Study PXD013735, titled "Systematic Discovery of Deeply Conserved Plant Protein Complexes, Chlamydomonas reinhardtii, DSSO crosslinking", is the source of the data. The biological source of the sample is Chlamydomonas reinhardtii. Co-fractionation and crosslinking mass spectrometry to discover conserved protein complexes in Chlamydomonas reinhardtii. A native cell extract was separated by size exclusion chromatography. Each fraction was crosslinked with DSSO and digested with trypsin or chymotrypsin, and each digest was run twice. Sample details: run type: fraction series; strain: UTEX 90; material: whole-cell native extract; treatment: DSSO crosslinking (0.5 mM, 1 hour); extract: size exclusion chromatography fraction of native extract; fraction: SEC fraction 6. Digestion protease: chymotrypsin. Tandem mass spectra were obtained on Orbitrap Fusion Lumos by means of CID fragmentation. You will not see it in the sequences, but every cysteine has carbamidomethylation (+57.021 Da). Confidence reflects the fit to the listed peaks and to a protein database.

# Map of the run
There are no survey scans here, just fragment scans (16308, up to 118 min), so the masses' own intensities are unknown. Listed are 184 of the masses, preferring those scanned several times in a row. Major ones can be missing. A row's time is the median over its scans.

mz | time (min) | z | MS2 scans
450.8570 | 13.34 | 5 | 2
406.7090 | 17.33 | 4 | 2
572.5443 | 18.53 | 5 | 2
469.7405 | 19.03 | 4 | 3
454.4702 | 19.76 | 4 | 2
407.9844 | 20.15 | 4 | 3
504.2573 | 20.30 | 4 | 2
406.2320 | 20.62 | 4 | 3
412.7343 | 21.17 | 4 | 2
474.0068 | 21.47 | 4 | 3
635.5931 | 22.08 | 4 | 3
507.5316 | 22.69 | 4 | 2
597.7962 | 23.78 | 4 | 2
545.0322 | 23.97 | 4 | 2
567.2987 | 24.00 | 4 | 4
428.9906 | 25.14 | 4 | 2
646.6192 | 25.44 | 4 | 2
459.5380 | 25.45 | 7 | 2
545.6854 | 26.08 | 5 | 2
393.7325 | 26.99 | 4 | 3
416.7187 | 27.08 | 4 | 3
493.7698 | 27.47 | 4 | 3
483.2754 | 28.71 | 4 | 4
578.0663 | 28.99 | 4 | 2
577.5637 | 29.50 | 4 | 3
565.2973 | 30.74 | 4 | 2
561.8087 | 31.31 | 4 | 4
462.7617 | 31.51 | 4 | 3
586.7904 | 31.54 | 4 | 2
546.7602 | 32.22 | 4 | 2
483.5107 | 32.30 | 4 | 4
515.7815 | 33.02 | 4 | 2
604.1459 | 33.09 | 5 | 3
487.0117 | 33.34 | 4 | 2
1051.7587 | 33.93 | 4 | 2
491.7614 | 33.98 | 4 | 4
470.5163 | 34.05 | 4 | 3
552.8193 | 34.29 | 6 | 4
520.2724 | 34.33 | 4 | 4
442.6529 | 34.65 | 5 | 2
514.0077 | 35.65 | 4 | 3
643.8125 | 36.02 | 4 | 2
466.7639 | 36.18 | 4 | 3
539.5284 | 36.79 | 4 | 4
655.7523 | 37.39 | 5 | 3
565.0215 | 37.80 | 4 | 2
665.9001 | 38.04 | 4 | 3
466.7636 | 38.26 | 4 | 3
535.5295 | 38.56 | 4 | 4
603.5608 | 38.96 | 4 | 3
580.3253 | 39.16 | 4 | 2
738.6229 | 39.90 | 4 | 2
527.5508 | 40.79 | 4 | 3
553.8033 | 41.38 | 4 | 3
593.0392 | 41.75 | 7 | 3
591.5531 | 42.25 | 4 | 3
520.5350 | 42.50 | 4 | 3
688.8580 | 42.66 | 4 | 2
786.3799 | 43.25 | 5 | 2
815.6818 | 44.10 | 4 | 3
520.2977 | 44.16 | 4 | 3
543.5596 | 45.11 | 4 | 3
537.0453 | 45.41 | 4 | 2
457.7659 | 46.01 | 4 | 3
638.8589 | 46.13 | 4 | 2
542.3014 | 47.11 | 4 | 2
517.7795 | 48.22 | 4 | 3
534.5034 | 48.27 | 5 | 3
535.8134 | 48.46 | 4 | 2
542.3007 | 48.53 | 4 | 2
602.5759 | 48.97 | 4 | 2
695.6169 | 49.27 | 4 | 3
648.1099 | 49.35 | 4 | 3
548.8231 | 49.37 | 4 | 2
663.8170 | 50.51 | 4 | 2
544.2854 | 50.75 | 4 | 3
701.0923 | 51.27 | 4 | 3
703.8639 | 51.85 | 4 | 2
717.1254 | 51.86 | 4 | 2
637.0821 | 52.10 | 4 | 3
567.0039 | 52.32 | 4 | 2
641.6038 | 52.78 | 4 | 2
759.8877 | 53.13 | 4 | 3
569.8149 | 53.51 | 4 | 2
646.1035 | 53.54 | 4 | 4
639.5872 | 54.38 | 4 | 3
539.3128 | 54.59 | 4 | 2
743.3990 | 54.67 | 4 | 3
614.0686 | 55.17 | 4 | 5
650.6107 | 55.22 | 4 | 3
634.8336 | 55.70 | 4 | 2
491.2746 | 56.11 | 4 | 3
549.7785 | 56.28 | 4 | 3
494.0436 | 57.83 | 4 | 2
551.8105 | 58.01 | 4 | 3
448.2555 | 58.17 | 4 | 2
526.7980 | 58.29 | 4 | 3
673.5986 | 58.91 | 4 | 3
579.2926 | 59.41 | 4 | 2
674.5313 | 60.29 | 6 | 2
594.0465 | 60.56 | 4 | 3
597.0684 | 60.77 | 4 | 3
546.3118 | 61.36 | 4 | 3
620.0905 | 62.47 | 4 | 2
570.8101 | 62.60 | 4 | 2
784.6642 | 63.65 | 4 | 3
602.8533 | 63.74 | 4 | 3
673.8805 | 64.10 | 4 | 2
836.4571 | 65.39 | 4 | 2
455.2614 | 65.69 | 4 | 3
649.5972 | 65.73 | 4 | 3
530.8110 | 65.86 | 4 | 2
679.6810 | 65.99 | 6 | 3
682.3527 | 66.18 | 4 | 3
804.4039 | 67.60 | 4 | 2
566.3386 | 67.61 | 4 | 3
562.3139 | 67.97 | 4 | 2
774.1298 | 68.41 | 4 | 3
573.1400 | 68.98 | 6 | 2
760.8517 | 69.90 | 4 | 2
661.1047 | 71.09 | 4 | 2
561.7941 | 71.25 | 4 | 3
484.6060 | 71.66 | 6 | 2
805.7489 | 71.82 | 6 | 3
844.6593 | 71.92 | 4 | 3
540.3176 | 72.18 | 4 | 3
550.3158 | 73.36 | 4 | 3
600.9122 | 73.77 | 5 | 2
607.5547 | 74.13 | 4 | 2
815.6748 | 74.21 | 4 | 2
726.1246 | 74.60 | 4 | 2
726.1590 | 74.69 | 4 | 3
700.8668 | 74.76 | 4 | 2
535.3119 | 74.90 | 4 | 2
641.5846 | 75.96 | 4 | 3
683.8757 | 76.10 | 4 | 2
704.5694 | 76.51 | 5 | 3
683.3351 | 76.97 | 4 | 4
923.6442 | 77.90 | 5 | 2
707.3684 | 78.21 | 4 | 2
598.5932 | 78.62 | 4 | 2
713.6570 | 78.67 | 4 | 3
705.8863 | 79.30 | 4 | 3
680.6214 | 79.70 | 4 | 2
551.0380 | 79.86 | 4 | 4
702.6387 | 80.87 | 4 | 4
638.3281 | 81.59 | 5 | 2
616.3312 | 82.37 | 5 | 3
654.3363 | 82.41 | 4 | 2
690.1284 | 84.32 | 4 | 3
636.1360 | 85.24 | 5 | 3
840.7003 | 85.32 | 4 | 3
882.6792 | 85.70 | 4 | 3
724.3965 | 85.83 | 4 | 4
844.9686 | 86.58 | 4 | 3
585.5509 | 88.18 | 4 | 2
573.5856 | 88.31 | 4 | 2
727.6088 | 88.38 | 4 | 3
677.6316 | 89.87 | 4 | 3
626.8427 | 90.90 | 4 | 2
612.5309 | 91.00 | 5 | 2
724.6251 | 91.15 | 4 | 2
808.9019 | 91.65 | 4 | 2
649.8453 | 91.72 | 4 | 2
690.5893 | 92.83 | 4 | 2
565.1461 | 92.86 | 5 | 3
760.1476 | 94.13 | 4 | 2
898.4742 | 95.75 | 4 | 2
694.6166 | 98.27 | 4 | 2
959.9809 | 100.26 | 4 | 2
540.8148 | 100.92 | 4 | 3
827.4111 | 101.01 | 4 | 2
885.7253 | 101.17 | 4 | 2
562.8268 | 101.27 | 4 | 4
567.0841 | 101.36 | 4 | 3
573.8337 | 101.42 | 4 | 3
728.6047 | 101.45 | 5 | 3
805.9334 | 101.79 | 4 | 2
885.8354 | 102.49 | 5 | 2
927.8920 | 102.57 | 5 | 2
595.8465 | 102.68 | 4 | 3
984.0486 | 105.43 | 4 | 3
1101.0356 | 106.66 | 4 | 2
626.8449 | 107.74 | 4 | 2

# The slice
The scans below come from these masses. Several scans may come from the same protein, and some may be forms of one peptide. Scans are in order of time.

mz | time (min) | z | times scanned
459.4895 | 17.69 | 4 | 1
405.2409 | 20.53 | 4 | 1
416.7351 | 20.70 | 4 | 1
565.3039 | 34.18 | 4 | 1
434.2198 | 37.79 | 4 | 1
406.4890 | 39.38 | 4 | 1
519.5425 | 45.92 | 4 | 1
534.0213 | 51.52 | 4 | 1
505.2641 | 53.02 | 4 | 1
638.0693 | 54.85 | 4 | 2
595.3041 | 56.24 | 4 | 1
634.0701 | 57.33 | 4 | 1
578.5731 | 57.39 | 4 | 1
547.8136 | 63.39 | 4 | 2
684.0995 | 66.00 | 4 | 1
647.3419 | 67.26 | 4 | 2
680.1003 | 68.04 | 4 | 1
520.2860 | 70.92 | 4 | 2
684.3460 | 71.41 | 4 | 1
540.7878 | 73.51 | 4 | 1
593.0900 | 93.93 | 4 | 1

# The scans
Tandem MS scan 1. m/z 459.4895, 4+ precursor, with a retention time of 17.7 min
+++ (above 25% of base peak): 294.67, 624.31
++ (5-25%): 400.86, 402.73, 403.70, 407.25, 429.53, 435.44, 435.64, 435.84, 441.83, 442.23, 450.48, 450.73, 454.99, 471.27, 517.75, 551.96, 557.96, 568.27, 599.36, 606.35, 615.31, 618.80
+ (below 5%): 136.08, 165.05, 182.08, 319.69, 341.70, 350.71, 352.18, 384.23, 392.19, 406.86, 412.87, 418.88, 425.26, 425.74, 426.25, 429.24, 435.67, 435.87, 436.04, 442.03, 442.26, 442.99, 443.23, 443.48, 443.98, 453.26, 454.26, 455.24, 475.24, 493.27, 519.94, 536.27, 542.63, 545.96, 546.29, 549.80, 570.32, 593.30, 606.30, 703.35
ID: RNLSKTTTTEDLRHY
P(correct): 99%
Fragment annotation: 136.08 (imm. Y) | 182.08 (y1) | 294.67 (y4^2) | 341.70 (b6-H2O^2) | 350.71 (b6^2) | 352.18 (y5^2) | 384.23 (b3) | 407.25 (internal LRH) | 412.87 (y10^3) | 453.26 (b4-H2O) | 454.99 (precursor-H2O^4) | 455.24 (precursor-NH3^4) | 471.27 (b4) | 475.24 (y3) | 493.27 (b9-H2O^2) | 517.75 (y8^2) | 551.96 (b14^3) | 568.27 (y9^2) | 570.32 (y4-H2O) | 599.36 (b5) | 615.31 (b11-H2O^2) | 618.80 (y10^2) | 624.31 (b11^2) | 703.35 (y5)

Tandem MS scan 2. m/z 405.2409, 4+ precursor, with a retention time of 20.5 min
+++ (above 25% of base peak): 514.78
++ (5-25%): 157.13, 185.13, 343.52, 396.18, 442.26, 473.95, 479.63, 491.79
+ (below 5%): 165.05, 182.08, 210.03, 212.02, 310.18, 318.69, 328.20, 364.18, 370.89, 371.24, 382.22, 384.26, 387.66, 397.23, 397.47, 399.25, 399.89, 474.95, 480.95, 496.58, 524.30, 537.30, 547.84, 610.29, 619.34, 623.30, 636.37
ID: IKQVRNSGVVKVQY
P(correct): 90%
Fragment annotation: 182.08 (y1) | 310.18 (y5-NH3^2) | 318.69 (y5^2) | 328.20 (b9^3) | 442.26 (b8^2) | 479.63 (b13^3) | 491.79 (b9^2) | 537.30 (y4) | 619.34 (y5-NH3) | 636.37 (y5)

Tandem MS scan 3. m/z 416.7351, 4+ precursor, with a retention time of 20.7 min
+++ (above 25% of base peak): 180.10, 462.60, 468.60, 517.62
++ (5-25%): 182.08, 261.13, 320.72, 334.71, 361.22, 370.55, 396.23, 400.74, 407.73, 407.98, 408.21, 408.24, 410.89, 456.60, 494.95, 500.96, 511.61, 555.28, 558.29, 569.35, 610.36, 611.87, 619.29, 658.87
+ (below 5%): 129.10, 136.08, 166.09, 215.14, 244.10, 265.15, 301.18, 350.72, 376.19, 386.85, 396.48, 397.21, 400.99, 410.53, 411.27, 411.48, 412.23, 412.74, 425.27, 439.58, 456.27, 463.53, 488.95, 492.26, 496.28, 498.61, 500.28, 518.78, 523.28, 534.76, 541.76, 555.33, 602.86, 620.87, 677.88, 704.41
ID: LM[+15.9949]PSPKRGIIGTSKY
P(correct): 99%
Fragment annotation: 136.08 (imm. Y) | 182.08 (y1) | 261.13 (b2) | 370.55 (b10^3) | 397.21 (y3) | 400.74 (precursor-CH4SO^4) | 400.99 (precursor-CH4SO^4 13C) | 412.23 (precursor-H2O^4) | 468.60 (y13^3) | 494.95 (b14^3) | 517.62 (y14^3) | 555.28 (y5) | 555.33 (b10^2) | 610.36 (y11^2) | 677.88 (b13^2)

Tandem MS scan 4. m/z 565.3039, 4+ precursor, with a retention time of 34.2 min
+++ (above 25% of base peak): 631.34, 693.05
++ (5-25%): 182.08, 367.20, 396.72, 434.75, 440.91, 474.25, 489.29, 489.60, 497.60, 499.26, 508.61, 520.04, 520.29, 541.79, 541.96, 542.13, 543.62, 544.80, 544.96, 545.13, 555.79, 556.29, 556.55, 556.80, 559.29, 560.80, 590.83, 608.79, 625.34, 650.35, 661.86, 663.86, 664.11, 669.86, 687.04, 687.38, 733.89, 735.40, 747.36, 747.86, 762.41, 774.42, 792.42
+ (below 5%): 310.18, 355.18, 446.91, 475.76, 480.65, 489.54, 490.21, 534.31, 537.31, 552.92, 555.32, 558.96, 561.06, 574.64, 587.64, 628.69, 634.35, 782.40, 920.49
ID: VRDQRLGANVASAQGPTGLGKY
P(correct): 99%
Fragment annotation: 182.08 (y1) | 310.18 (y2) | 367.20 (y3) | 396.72 (y8^2) | 446.91 (b13^3) | 489.60 (b14^3) | 499.26 (b4) | 508.61 (b15^3) | 537.31 (y5) | 555.32 (b10^2) | 556.29 (internal RDQR) | 560.80 (precursor-H2O^4) | 561.06 (precursor-NH3^4) | 574.64 (b17^3) | 590.83 (b11^2) | 625.34 (b12-H2O^2) | 631.34 (b19^3) | 634.35 (b12^2) | 650.35 (b20^3) | 669.86 (b13^2) | 693.05 (b21^3) | 733.89 (b14^2) | 735.40 (y7) | 762.41 (b15^2) | 774.42 (y8-H2O) | 792.42 (y8) | 920.49 (y9)

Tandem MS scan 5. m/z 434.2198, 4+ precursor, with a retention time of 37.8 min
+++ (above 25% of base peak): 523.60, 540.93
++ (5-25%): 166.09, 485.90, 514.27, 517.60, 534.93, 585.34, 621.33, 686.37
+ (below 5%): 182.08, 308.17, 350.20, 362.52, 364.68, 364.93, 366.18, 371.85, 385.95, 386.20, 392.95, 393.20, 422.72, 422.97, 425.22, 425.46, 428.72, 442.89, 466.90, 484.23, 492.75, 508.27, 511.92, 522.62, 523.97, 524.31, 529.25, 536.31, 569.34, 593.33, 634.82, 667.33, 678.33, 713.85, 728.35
ID: LGHASFKDQEGRELF
P(correct): 99%
Fragment annotation: 166.09 (y1) | 308.17 (b3) | 371.85 (b10^3) | 428.72 (b8^2) | 442.89 (b12^3) | 484.23 (b9-NH3^2) | 485.90 (b13^3) | 492.75 (b9^2) | 523.60 (b14^3) | 540.93 (y14^3) | 621.33 (y5) | 634.82 (y10^2) | 678.33 (y11^2) | 713.85 (y12^2) | 728.35 (b13^2)

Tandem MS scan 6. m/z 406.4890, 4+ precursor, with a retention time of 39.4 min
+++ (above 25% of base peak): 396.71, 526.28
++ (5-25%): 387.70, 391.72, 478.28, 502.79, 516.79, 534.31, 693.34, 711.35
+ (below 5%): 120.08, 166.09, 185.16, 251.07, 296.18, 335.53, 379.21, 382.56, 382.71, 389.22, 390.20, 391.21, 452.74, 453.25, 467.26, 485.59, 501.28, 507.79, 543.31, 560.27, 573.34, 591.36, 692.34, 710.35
ID: LEKNIHPTVIVRGF
P(correct): 90%
Fragment annotation: 120.08 (imm. F) | 166.09 (y1) | 296.18 (y5^2) | 379.21 (y3) | 382.56 (b10^3) | 467.26 (b8^2) | 478.28 (y4) | 507.79 (b9-H2O^2) | 516.79 (b9^2) | 573.34 (b10^2) | 591.36 (y5)

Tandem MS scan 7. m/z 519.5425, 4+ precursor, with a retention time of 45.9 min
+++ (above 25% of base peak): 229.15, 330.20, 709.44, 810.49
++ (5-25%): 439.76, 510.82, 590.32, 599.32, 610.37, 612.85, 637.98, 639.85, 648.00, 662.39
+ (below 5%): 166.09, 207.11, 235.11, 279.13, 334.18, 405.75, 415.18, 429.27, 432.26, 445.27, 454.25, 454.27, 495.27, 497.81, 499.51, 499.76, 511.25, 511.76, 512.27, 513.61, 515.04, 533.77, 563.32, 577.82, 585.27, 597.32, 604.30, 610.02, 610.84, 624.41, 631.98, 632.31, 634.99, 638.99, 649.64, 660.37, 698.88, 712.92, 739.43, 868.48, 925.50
ID: YRVHTVVINDPGRLISVH
P(correct): 60%
Alternatives: LVGSGVSLHTAQAAIAEAGLLP (10%)
More than one peptide fits the precursor and some of the fragments.
Fragment annotation, assuming the first: 439.76 (y8^2) | 515.04 (precursor-H2O^4) | 590.32 (b10-H2O^2) | 599.32 (b10^2) | 610.84 (y11^2) | 660.37 (y12^2)

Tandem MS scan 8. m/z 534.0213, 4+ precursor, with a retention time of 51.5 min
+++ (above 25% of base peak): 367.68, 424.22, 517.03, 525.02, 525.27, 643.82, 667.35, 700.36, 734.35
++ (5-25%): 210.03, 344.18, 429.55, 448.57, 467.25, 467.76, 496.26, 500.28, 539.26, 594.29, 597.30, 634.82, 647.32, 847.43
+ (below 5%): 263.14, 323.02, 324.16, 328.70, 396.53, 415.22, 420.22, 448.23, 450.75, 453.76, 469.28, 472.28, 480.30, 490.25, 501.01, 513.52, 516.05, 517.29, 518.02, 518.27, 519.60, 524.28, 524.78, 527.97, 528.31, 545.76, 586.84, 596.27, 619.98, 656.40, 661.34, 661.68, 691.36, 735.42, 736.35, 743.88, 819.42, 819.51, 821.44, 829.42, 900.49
ID: EKGIDRFDEPVLSM[+15.9949]RPLD
P(correct): 90%
Fragment annotation: 263.14 (b5-H2O^2) | 324.16 (y5^2) | 344.18 (y3) | 367.68 (y6^2) | 396.53 (b10^3) | 415.22 (b7-NH3^2) | 424.22 (y7^2) | 429.55 (b11^3) | 467.25 (b12^3) | 496.26 (b13^3) | 500.28 (y4) | 518.02 (precursor-CH4SO^4) | 518.27 (precursor-CH4SO^4 13C) | 525.27 (b5-H2O) | 545.76 (b9^2) | 594.29 (b10^2) | 597.30 (b15^3) | 634.82 (b11-H2O^2) | 643.82 (b11^2) | 647.32 (y5) | 667.35 (b17^3) | 691.36 (b12-H2O^2) | 700.36 (b12^2) | 734.35 (y6) | 743.88 (b13^2) | 829.42 (b7-NH3) | 847.43 (y7)

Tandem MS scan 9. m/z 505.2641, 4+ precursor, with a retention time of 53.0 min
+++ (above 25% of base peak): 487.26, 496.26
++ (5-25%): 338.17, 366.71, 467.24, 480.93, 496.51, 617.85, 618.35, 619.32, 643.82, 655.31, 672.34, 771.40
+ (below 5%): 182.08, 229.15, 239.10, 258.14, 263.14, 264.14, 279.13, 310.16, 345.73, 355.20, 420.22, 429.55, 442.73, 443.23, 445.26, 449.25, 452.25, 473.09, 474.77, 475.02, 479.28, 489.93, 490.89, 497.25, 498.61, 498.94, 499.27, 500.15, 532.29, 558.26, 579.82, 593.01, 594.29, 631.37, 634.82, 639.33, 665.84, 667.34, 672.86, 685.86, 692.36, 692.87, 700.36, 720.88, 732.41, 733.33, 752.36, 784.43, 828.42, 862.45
Relative to scan 8, this peptide measures about 115.03 Da lighter. Shared peaks include that scan's b10^2, b11^2, b11^3, b12^2, b12^3 and b13^3. Moved by the same mass, divided by the ion's charge: that scan's y3 to 229.15 (y2 here), y5 to 532.29 (y4 here), y6 to 619.32 (y5 here), y6^2 to 310.16 (y5^2 here), y7 to 732.41 (y6 here).
ID: EKGIDRFDEPVLSM[+15.9949]RPL
P(correct): 90%
Fragment annotation: 229.15 (y2) | 258.14 (b2) | 263.14 (b5-H2O^2) | 310.16 (y5^2) | 366.71 (y6^2) | 429.55 (b11^3) | 467.24 (b12^3) | 496.26 (b13^3) | 532.29 (y4) | 594.29 (b10^2) | 619.32 (y5) | 634.82 (b11-H2O^2) | 643.82 (b11^2) | 700.36 (b12^2) | 732.41 (y6)

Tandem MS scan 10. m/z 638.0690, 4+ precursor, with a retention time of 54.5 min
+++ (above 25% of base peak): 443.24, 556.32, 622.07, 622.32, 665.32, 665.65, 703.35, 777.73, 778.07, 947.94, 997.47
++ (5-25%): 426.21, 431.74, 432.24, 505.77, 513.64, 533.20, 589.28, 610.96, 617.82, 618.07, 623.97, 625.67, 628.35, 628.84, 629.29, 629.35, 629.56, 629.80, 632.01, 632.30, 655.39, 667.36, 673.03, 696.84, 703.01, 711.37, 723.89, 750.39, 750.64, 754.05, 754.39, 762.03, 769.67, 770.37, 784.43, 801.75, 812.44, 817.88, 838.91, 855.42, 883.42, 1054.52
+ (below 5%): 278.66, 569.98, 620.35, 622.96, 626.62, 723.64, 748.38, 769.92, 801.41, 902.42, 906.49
ID: M[+15.9949]AAQDQPHERLVFPEEVLPRGN
P(correct): 99%
Fragment annotation: 278.66 (y5^2) | 426.21 (y4-NH3) | 443.24 (y4) | 505.77 (y9^2) | 533.20 (b5) | 556.32 (y5) | 589.28 (b15^3) | 622.07 (precursor-CH4SO^4) | 622.32 (precursor-CH4SO^4 13C) | 632.30 (b16^3) | 655.39 (y6) | 665.32 (b17^3) | 665.65 (b17^3 13C) | 673.03 (y17^3) | 696.84 (b12^2) | 703.01 (b18^3) | 703.35 (b18^3 13C) | 711.37 (y18^3) | 754.05 (y19^3) | 754.39 (y19^3 13C) | 770.37 (b13^2) | 777.73 (y20^3) | 778.07 (y20^3 13C) | 784.43 (y7) | 801.41 (y21^3) | 801.75 (y21^3 13C) | 883.42 (b15^2) | 947.94 (b16^2) | 997.47 (b17^2)

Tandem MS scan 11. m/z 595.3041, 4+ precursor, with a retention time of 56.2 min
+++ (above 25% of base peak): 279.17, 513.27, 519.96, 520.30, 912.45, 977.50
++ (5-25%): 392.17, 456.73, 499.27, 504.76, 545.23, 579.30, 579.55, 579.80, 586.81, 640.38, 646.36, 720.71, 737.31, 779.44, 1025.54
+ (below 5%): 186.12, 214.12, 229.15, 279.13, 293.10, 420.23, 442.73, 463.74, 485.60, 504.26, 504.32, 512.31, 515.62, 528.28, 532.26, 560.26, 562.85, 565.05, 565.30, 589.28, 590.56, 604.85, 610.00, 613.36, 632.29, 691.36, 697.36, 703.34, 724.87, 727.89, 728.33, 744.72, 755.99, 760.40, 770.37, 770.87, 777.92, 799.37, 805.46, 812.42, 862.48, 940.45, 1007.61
ID: unassigned

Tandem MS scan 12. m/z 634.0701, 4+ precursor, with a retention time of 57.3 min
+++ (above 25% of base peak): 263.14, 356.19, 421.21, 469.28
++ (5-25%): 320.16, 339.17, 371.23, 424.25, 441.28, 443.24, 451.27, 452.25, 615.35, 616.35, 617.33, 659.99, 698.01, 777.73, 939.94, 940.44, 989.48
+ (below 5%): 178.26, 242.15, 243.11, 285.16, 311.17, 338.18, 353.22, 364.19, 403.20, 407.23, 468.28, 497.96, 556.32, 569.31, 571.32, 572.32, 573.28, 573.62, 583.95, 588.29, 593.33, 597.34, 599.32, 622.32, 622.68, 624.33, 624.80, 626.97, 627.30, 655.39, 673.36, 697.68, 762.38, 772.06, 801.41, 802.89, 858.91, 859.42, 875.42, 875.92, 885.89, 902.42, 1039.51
Compared with scan 10, this peptide measures about 16.00 Da lighter. The peaks in common include that scan's y4, y5, y6, y20^3 and y21^3. Shifted by that mass, divided by the ion's charge: that scan's b13^2 to 762.38, b15^2 to 875.42, b15^3 to 583.95, b16^2 to 939.94, b16^3 to 626.97.
ID: MAAQDQPHERLVFPEEVLPRGN
P(correct): 75%
Fragment annotation: 443.24 (y4) | 556.32 (y5) | 583.95 (b15^3) | 626.97 (b16^3) | 627.30 (b16^3 13C) | 655.39 (y6) | 659.99 (b17^3) | 697.68 (b18^3) | 698.01 (b18^3 13C) | 762.38 (b13^2) | 777.73 (y20^3) | 801.41 (y21^3) | 875.42 (b15^2) | 875.92 (b15^2 13C) | 939.94 (b16^2) | 940.44 (b16^2 13C) | 989.48 (b17^2)

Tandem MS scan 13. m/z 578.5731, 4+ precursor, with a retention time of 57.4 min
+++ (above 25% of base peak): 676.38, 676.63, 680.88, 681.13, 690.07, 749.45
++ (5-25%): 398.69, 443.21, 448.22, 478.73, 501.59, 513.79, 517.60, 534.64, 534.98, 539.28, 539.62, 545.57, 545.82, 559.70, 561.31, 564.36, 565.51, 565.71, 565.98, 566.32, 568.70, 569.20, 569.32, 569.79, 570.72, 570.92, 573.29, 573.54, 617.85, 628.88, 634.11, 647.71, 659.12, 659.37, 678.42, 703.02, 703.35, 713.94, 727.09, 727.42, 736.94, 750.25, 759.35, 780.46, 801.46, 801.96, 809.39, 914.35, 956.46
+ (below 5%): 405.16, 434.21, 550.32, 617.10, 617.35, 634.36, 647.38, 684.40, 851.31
ID: DQQQRSAAAVEEGLKAAKAKVL
P(correct): 90%
Fragment annotation: 398.69 (b7-H2O^2) | 434.21 (b8-H2O^2) | 443.21 (b8^2) | 478.73 (b9^2) | 564.36 (y11^2) | 628.88 (y12^2) | 647.38 (y19^3) | 647.71 (y19^3 13C) | 678.42 (y13^2) | 690.07 (y20^3) | 713.94 (y14^2) | 749.45 (y15^2) | 956.46 (b9)

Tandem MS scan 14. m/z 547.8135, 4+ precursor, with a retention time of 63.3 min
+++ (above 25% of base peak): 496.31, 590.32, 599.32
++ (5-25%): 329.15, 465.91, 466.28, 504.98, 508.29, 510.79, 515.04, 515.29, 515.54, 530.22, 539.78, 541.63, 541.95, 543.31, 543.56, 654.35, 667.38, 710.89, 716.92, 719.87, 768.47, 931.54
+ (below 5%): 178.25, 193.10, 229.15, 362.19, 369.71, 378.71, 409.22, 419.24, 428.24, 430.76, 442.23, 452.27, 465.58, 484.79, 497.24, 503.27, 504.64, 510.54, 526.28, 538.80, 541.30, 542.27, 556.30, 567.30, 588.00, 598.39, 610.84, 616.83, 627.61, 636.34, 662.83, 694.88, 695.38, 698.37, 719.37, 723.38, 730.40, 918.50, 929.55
ID: YRVHTVVINDPGRLISVHL
P(correct): 90%
Fragment annotation: 369.71 (b6-H2O^2) | 378.71 (b6^2) | 419.24 (b3) | 428.24 (b7^2) | 442.23 (internal VIND) | 484.79 (b8^2) | 496.31 (y9^2) | 543.31 (precursor-H2O^4) | 543.56 (precursor-NH3^4) | 556.30 (b4) | 590.32 (b10-H2O^2) | 599.32 (b10^2) | 610.84 (y11^2) | 667.38 (y12^2) | 716.92 (y13^2)

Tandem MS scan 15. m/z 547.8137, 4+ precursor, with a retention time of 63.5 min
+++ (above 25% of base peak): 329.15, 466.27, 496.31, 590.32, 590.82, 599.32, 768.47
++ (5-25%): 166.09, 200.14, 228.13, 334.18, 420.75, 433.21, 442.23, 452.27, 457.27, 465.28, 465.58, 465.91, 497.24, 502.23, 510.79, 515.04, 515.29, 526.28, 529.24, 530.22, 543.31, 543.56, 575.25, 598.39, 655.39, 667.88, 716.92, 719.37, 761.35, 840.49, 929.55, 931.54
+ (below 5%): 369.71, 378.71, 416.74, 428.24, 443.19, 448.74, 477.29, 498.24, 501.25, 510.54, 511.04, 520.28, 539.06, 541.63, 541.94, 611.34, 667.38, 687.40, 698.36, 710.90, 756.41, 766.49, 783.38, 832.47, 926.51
Same precursor as scan 14 and at about the same time. Shared peaks include that scan's b6^2, b7^2, b10^2, y9^2, y12^2 and y13^2.
ID: YRVHTVVINDPGRLISVHL
P(correct): 60%
Fragment annotation: 228.13 (y4^2) | 369.71 (b6-H2O^2) | 378.71 (b6^2) | 428.24 (b7^2) | 442.23 (internal VIND) | 496.31 (y9^2) | 543.31 (precursor-H2O^4) | 543.56 (precursor-NH3^4) | 590.32 (b10-H2O^2) | 590.82 (b10-H2O^2 13C) | 599.32 (b10^2) | 667.38 (y12^2) | 716.92 (y13^2) | 756.41 (b6)

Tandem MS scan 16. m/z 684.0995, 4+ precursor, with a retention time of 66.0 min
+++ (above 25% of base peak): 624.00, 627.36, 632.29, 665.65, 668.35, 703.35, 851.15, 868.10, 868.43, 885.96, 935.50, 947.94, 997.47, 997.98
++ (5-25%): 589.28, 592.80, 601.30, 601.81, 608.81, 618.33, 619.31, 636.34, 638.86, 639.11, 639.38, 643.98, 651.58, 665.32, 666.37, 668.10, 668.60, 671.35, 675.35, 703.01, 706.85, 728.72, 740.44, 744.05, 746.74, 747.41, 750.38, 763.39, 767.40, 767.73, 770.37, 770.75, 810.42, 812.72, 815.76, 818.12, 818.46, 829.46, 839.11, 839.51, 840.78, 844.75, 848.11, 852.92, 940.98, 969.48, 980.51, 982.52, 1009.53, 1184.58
Compared with scan 10, the neutral mass is about 184.12 Da heavier. The peaks in common include that scan's b13^2, b15^3, b16^2, b16^3, b17^2, b17^3 and b18^3. Shifted by that mass, divided by the ion's charge: scan 10's y4 to 627.36 (y6 here), y5 to 740.44 (y7 here), y6 to 839.51 (y8 here), y20^3 to 839.11 (y22^3 here).
ID: M[+15.9949]AAQDQPHERLVFPEEVLPRGNAL
P(correct): 90%
Fragment annotation: 589.28 (b15^3) | 627.36 (y6) | 632.29 (b16^3) | 665.32 (b17^3) | 665.65 (b17^3 13C) | 668.10 (precursor-CH4SO^4) | 703.01 (b18^3) | 703.35 (b18^3 13C) | 740.44 (y7) | 770.37 (b13^2) | 839.11 (y22^3) | 839.51 (y8) | 868.10 (b23^3) | 868.43 (b23^3 13C) | 947.94 (b16^2) | 997.47 (b17^2) | 997.98 (b17^2 13C)

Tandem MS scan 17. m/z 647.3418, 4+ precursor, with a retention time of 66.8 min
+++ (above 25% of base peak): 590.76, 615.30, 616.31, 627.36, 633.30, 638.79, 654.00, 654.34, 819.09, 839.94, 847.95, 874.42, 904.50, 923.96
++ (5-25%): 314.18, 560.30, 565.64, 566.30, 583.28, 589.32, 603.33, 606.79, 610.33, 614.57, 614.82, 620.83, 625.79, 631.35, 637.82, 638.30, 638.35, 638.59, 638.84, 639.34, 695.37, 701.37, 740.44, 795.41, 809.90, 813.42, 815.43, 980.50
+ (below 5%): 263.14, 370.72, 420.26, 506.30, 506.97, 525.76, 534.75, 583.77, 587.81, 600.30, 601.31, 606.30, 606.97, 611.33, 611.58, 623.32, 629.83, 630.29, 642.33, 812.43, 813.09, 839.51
Relative to scan 16, the neutral mass is about 147.03 Da lighter. Recurring here: that scan's y6, y7 and y8. Shifted by that mass, divided by the ion's charge: that scan's b16^2 to 874.42 (b15^2 here), b16^3 to 583.28 (b15^3 here), b17^2 to 923.96 (b16^2 here), b17^3 to 616.31 (b16^3 here), b18^3 to 654.00 (b17^3 here).
ID: AAQDQPHERLVFPEEVLPRGNAL
P(correct): 90%
Fragment annotation: 314.18 (y6^2) | 370.72 (y7^2) | 420.26 (y8^2) | 583.28 (b15^3) | 589.32 (y11-NH3^2) | 610.33 (y6-NH3) | 616.31 (b16^3) | 623.32 (b11^2) | 627.36 (y6) | 654.00 (b17^3) | 654.34 (b17^3 13C) | 740.44 (y7) | 795.41 (b21^3) | 809.90 (b14^2) | 815.43 (y21^3) | 819.09 (b22^3) | 839.51 (y8) | 874.42 (b15^2) | 923.96 (b16^2) | 980.50 (b17^2)

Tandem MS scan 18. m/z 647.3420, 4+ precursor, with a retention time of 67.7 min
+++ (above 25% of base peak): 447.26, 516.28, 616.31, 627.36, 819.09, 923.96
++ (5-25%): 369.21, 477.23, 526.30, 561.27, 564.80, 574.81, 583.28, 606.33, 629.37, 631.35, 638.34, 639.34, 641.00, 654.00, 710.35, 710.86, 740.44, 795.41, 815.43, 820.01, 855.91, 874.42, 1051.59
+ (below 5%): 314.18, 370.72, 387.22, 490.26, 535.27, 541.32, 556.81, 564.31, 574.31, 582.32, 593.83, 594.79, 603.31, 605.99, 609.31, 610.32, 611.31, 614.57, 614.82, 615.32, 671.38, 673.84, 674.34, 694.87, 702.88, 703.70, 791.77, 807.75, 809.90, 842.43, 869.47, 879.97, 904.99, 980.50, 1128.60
The same precursor as scan 17. Recurring here: that scan's b17^3, b21^3, b22^3, y6, y6^2, y7, y7^2 and y21^3.
ID: AAQDQPHERLVFPEEVLPRGNAL
P(correct): 90%
Fragment annotation: 314.18 (y6^2) | 370.72 (y7^2) | 583.28 (b15^3) | 610.32 (y6-NH3) | 616.31 (b16^3) | 627.36 (y6) | 654.00 (b17^3) | 740.44 (y7) | 795.41 (b21^3) | 809.90 (b14^2) | 815.43 (y21^3) | 819.09 (b22^3) | 874.42 (b15^2) | 923.96 (b16^2) | 980.50 (b17^2)

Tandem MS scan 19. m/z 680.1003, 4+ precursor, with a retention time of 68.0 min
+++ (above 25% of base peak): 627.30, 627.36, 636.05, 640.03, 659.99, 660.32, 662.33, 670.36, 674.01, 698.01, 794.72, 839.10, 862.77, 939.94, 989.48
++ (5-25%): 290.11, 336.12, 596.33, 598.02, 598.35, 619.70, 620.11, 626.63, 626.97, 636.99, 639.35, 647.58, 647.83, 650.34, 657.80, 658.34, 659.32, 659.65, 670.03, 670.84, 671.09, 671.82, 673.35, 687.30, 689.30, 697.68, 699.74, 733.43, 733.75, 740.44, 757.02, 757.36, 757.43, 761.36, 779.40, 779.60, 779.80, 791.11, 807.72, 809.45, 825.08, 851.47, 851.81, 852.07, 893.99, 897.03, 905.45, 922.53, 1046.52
Against scan 16, this peptide measures about 16.00 Da lighter. Recurring here: that scan's y6 and y7. Shifted by that mass, divided by the ion's charge: scan 16's b16^2 to 939.94, b16^3 to 626.97, b17^2 to 989.48, b17^3 to 659.99, b18^3 to 697.68.
ID: MAAQDQPHERLVFPEEVLPRGNAL
P(correct): 60%
Fragment annotation: 626.97 (b16^3) | 627.30 (b16^3 13C) | 627.36 (y6) | 659.99 (b17^3) | 660.32 (b17^3 13C) | 697.68 (b18^3) | 698.01 (b18^3 13C) | 740.44 (y7) | 862.77 (b23^3) | 939.94 (b16^2) | 989.48 (b17^2)

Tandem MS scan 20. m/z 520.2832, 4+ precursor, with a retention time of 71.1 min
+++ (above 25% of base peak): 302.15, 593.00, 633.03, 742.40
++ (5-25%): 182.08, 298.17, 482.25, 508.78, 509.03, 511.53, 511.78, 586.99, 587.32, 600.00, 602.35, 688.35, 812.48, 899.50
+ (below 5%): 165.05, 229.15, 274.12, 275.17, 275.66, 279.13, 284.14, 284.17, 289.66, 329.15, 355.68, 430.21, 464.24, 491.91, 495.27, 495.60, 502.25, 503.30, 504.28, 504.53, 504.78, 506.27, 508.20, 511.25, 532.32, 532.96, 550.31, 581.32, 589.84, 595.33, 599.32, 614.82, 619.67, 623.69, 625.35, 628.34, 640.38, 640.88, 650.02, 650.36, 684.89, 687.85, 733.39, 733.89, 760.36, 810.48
ID: RGPNGLDLNKLKNDIQPW
P(correct): 90%
Fragment annotation: 284.14 (y2-H2O) | 289.66 (b6-NH3^2) | 298.17 (b6^2) | 302.15 (y2) | 355.68 (b7^2) | 430.21 (y3) | 464.24 (b5-H2O) | 482.25 (b5) | 495.27 (y12^3) | 495.60 (y12^3 13C) | 532.96 (y13^3) | 550.31 (b15^3) | 581.32 (b11-NH3^2) | 589.84 (b11^2) | 593.00 (b16^3) | 595.33 (b6) | 625.35 (b17^3) | 628.34 (y10^2) | 684.89 (y11^2) | 733.39 (y12-H2O^2) | 733.89 (y12-NH3^2) | 742.40 (y12^2)

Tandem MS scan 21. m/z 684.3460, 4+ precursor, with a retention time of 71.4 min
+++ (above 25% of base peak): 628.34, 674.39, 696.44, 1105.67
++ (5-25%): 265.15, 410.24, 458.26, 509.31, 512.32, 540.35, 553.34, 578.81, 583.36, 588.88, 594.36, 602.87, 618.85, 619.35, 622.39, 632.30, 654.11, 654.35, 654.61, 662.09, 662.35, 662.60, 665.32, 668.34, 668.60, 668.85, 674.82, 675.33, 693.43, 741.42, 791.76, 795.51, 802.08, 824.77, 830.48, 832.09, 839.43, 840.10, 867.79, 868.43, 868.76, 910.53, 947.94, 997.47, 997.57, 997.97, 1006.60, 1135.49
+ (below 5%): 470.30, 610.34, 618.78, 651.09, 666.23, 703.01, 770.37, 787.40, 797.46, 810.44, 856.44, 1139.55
Against scan 16, the neutral mass is about 0.99 Da heavier. The peaks in common include that scan's b13^2, b16^2, b16^3, b17^2, b17^3 and b18^3. Moved by the same mass, divided by the ion's charge: scan 16's b23^3 to 868.43, y6 to 628.34, y7 to 741.42, y22^3 to 839.43.
ID: M[+15.9949]AAQDQPHERLVFPEEVLPRGN[+0.9840]AL
P(correct): 55%
Alternatives: M[+15.9949]AAQDQPHERLVFPEEVLPR[+0.9840]GNAL (20%)
Localization is not certain.
Fragment annotation, assuming the first: 628.34 (y6) | 632.30 (b16^3) | 665.32 (b17^3) | 668.34 (precursor-CH4SO^4) | 668.60 (precursor-CH4SO^4 13C) | 668.85 (precursor-CH4SO^4 13C2) | 703.01 (b18^3) | 741.42 (y7) | 770.37 (b13^2) | 787.40 (b20^3) | 839.43 (y22^3) | 868.43 (b23^3) | 868.76 (b23^3 13C) | 947.94 (b16^2) | 997.47 (b17^2) | 997.97 (b17^2 13C)

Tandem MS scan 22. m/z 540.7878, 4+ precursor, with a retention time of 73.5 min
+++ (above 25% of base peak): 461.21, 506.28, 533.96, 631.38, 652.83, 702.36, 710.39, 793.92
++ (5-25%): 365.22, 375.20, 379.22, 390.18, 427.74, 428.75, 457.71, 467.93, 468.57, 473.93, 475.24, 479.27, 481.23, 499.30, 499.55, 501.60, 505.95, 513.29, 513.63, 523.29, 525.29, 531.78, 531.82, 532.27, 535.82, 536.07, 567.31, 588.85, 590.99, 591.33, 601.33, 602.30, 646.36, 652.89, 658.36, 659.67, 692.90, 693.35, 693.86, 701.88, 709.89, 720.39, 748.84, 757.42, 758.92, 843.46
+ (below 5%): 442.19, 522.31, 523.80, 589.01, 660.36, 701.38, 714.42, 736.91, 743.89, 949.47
ID: AFKPDVVVTEKGLSDLAAHY
P(correct): 90%
Fragment annotation: 379.22 (b7^2) | 390.18 (y3) | 428.75 (b8^2) | 461.21 (y4) | 468.57 (y13^3) | 479.27 (b9^2) | 501.60 (y14^3) | 567.31 (b16^3) | 590.99 (b17^3) | 591.33 (b17^3 13C) | 602.30 (y11^2) | 652.83 (y12^2) | 658.36 (b6) | 660.36 (b19^3) | 692.90 (b13^2) | 693.35 (y13-H2O^2) | 702.36 (y13^2) | 757.42 (b7) | 793.92 (b15^2)

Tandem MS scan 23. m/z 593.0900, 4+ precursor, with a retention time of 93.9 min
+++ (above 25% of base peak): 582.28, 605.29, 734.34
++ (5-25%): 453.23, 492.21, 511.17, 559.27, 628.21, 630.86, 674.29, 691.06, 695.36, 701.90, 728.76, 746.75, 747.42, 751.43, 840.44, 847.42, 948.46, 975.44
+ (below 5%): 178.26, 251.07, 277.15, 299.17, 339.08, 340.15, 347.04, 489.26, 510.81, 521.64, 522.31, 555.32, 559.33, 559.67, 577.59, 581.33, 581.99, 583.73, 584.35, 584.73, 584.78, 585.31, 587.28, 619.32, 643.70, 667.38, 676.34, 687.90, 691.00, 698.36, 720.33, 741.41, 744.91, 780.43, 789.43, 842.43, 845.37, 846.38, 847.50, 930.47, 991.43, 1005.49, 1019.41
ID: ANIAAAKAVADIIRTTLGPRSM[+15.9949]L
P(correct): 90%
Fragment annotation: 299.17 (b3) | 555.32 (b12^2) | 584.35 (b18^3) | 619.32 (y5) | 630.86 (y11^2) | 643.70 (y18^3) | 667.38 (y19^3) | 676.34 (y6) | 691.06 (y20^3) | 728.76 (y21^3) | 744.91 (y13^2) | 746.75 (b22^3) | 780.43 (y14^2) | 789.43 (y7) | 847.50 (b17^2)

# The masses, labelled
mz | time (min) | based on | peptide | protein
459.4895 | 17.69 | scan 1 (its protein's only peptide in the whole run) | RNLSKTTTTEDLRHY | RRM domain-containing protein (A0A2K3E780) (rests on one peptide)
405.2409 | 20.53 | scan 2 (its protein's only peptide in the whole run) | IKQVRNSGVVKVQY | Flagellar associated protein (A0A2K3E094) (rests on one peptide)
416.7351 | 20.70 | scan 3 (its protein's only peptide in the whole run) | LM[+15.9949]PSPKRGIIGTSKY | Nitrogen assimilation regulatory protein (A0A2K3D2H1) (rests on one peptide)
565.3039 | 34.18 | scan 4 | VRDQRLGANVASAQGPTGLGKY | psbC
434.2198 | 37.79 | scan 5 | LGHASFKDQEGRELF | psbB
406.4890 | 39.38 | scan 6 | LEKNIHPTVIVRGF | T-complex protein 1 subunit gamma (A8II42)
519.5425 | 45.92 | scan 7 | YRVHTVVINDPGRLISVH (uncertain) | psbB, if the peptide is right
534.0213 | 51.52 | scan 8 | EKGIDRFDEPVLSM[+15.9949]RPLD | psbC
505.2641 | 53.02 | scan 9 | EKGIDRFDEPVLSM[+15.9949]RPL | psbC
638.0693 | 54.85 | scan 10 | M[+15.9949]AAQDQPHERLVFPEEVLPRGN | psbD
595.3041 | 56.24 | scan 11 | no label | -
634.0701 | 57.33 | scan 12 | MAAQDQPHERLVFPEEVLPRGN (uncertain) | psbD, if the peptide is right
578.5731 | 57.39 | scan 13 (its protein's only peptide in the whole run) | DQQQRSAAAVEEGLKAAKAKVL | Uncharacterized protein (A0A2K3E0W6) (rests on one peptide)
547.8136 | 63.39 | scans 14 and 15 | YRVHTVVINDPGRLISVHL | psbB
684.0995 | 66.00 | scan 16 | M[+15.9949]AAQDQPHERLVFPEEVLPRGNAL | psbD
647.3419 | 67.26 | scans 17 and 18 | AAQDQPHERLVFPEEVLPRGNAL | psbD
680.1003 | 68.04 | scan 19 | MAAQDQPHERLVFPEEVLPRGNAL (uncertain) | psbD, if the peptide is right
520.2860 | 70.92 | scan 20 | RGPNGLDLNKLKNDIQPW | psbC
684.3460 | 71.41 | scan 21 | M[+15.9949]AAQDQPHERLVFPEEVLPRGN[+0.9840]AL (uncertain) | psbD, if the peptide is right
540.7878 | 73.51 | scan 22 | AFKPDVVVTEKGLSDLAAHY | T-complex protein 1 subunit gamma (A8II42)
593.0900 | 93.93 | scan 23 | ANIAAAKAVADIIRTTLGPRSM[+15.9949]L | T-complex protein 1 subunit gamma (A8II42)

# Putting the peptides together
- Scans 4, 8, 9 and 20: 4 peptides of Photosystem II CP43 reaction center protein (psbC, P10898). These scans cover residues 307-328, 358-375 and 444-461 of its 461 residues.
- Scans 5 and 14: 2 peptides of Photosystem II CP47 reaction center protein (psbB, P37255). These scans cover residues 6-24 and 341-355 of its 508 residues. Scans 7 and 15 may belong here too.
- Scans 6, 22 and 23: 3 peptides of T-complex protein 1 subunit gamma (CHLRE_10g443250v5, A8II42). These scans cover residues 23-45, 111-124 and 283-302 of its 555 residues.
- Scans 10, 16, 17 and 18: 3 peptides of Photosystem II D2 protein (psbD, P06007). These scans cover residues 329-352 of its 352 residues. Scans 12, 19 and 21 may belong here too.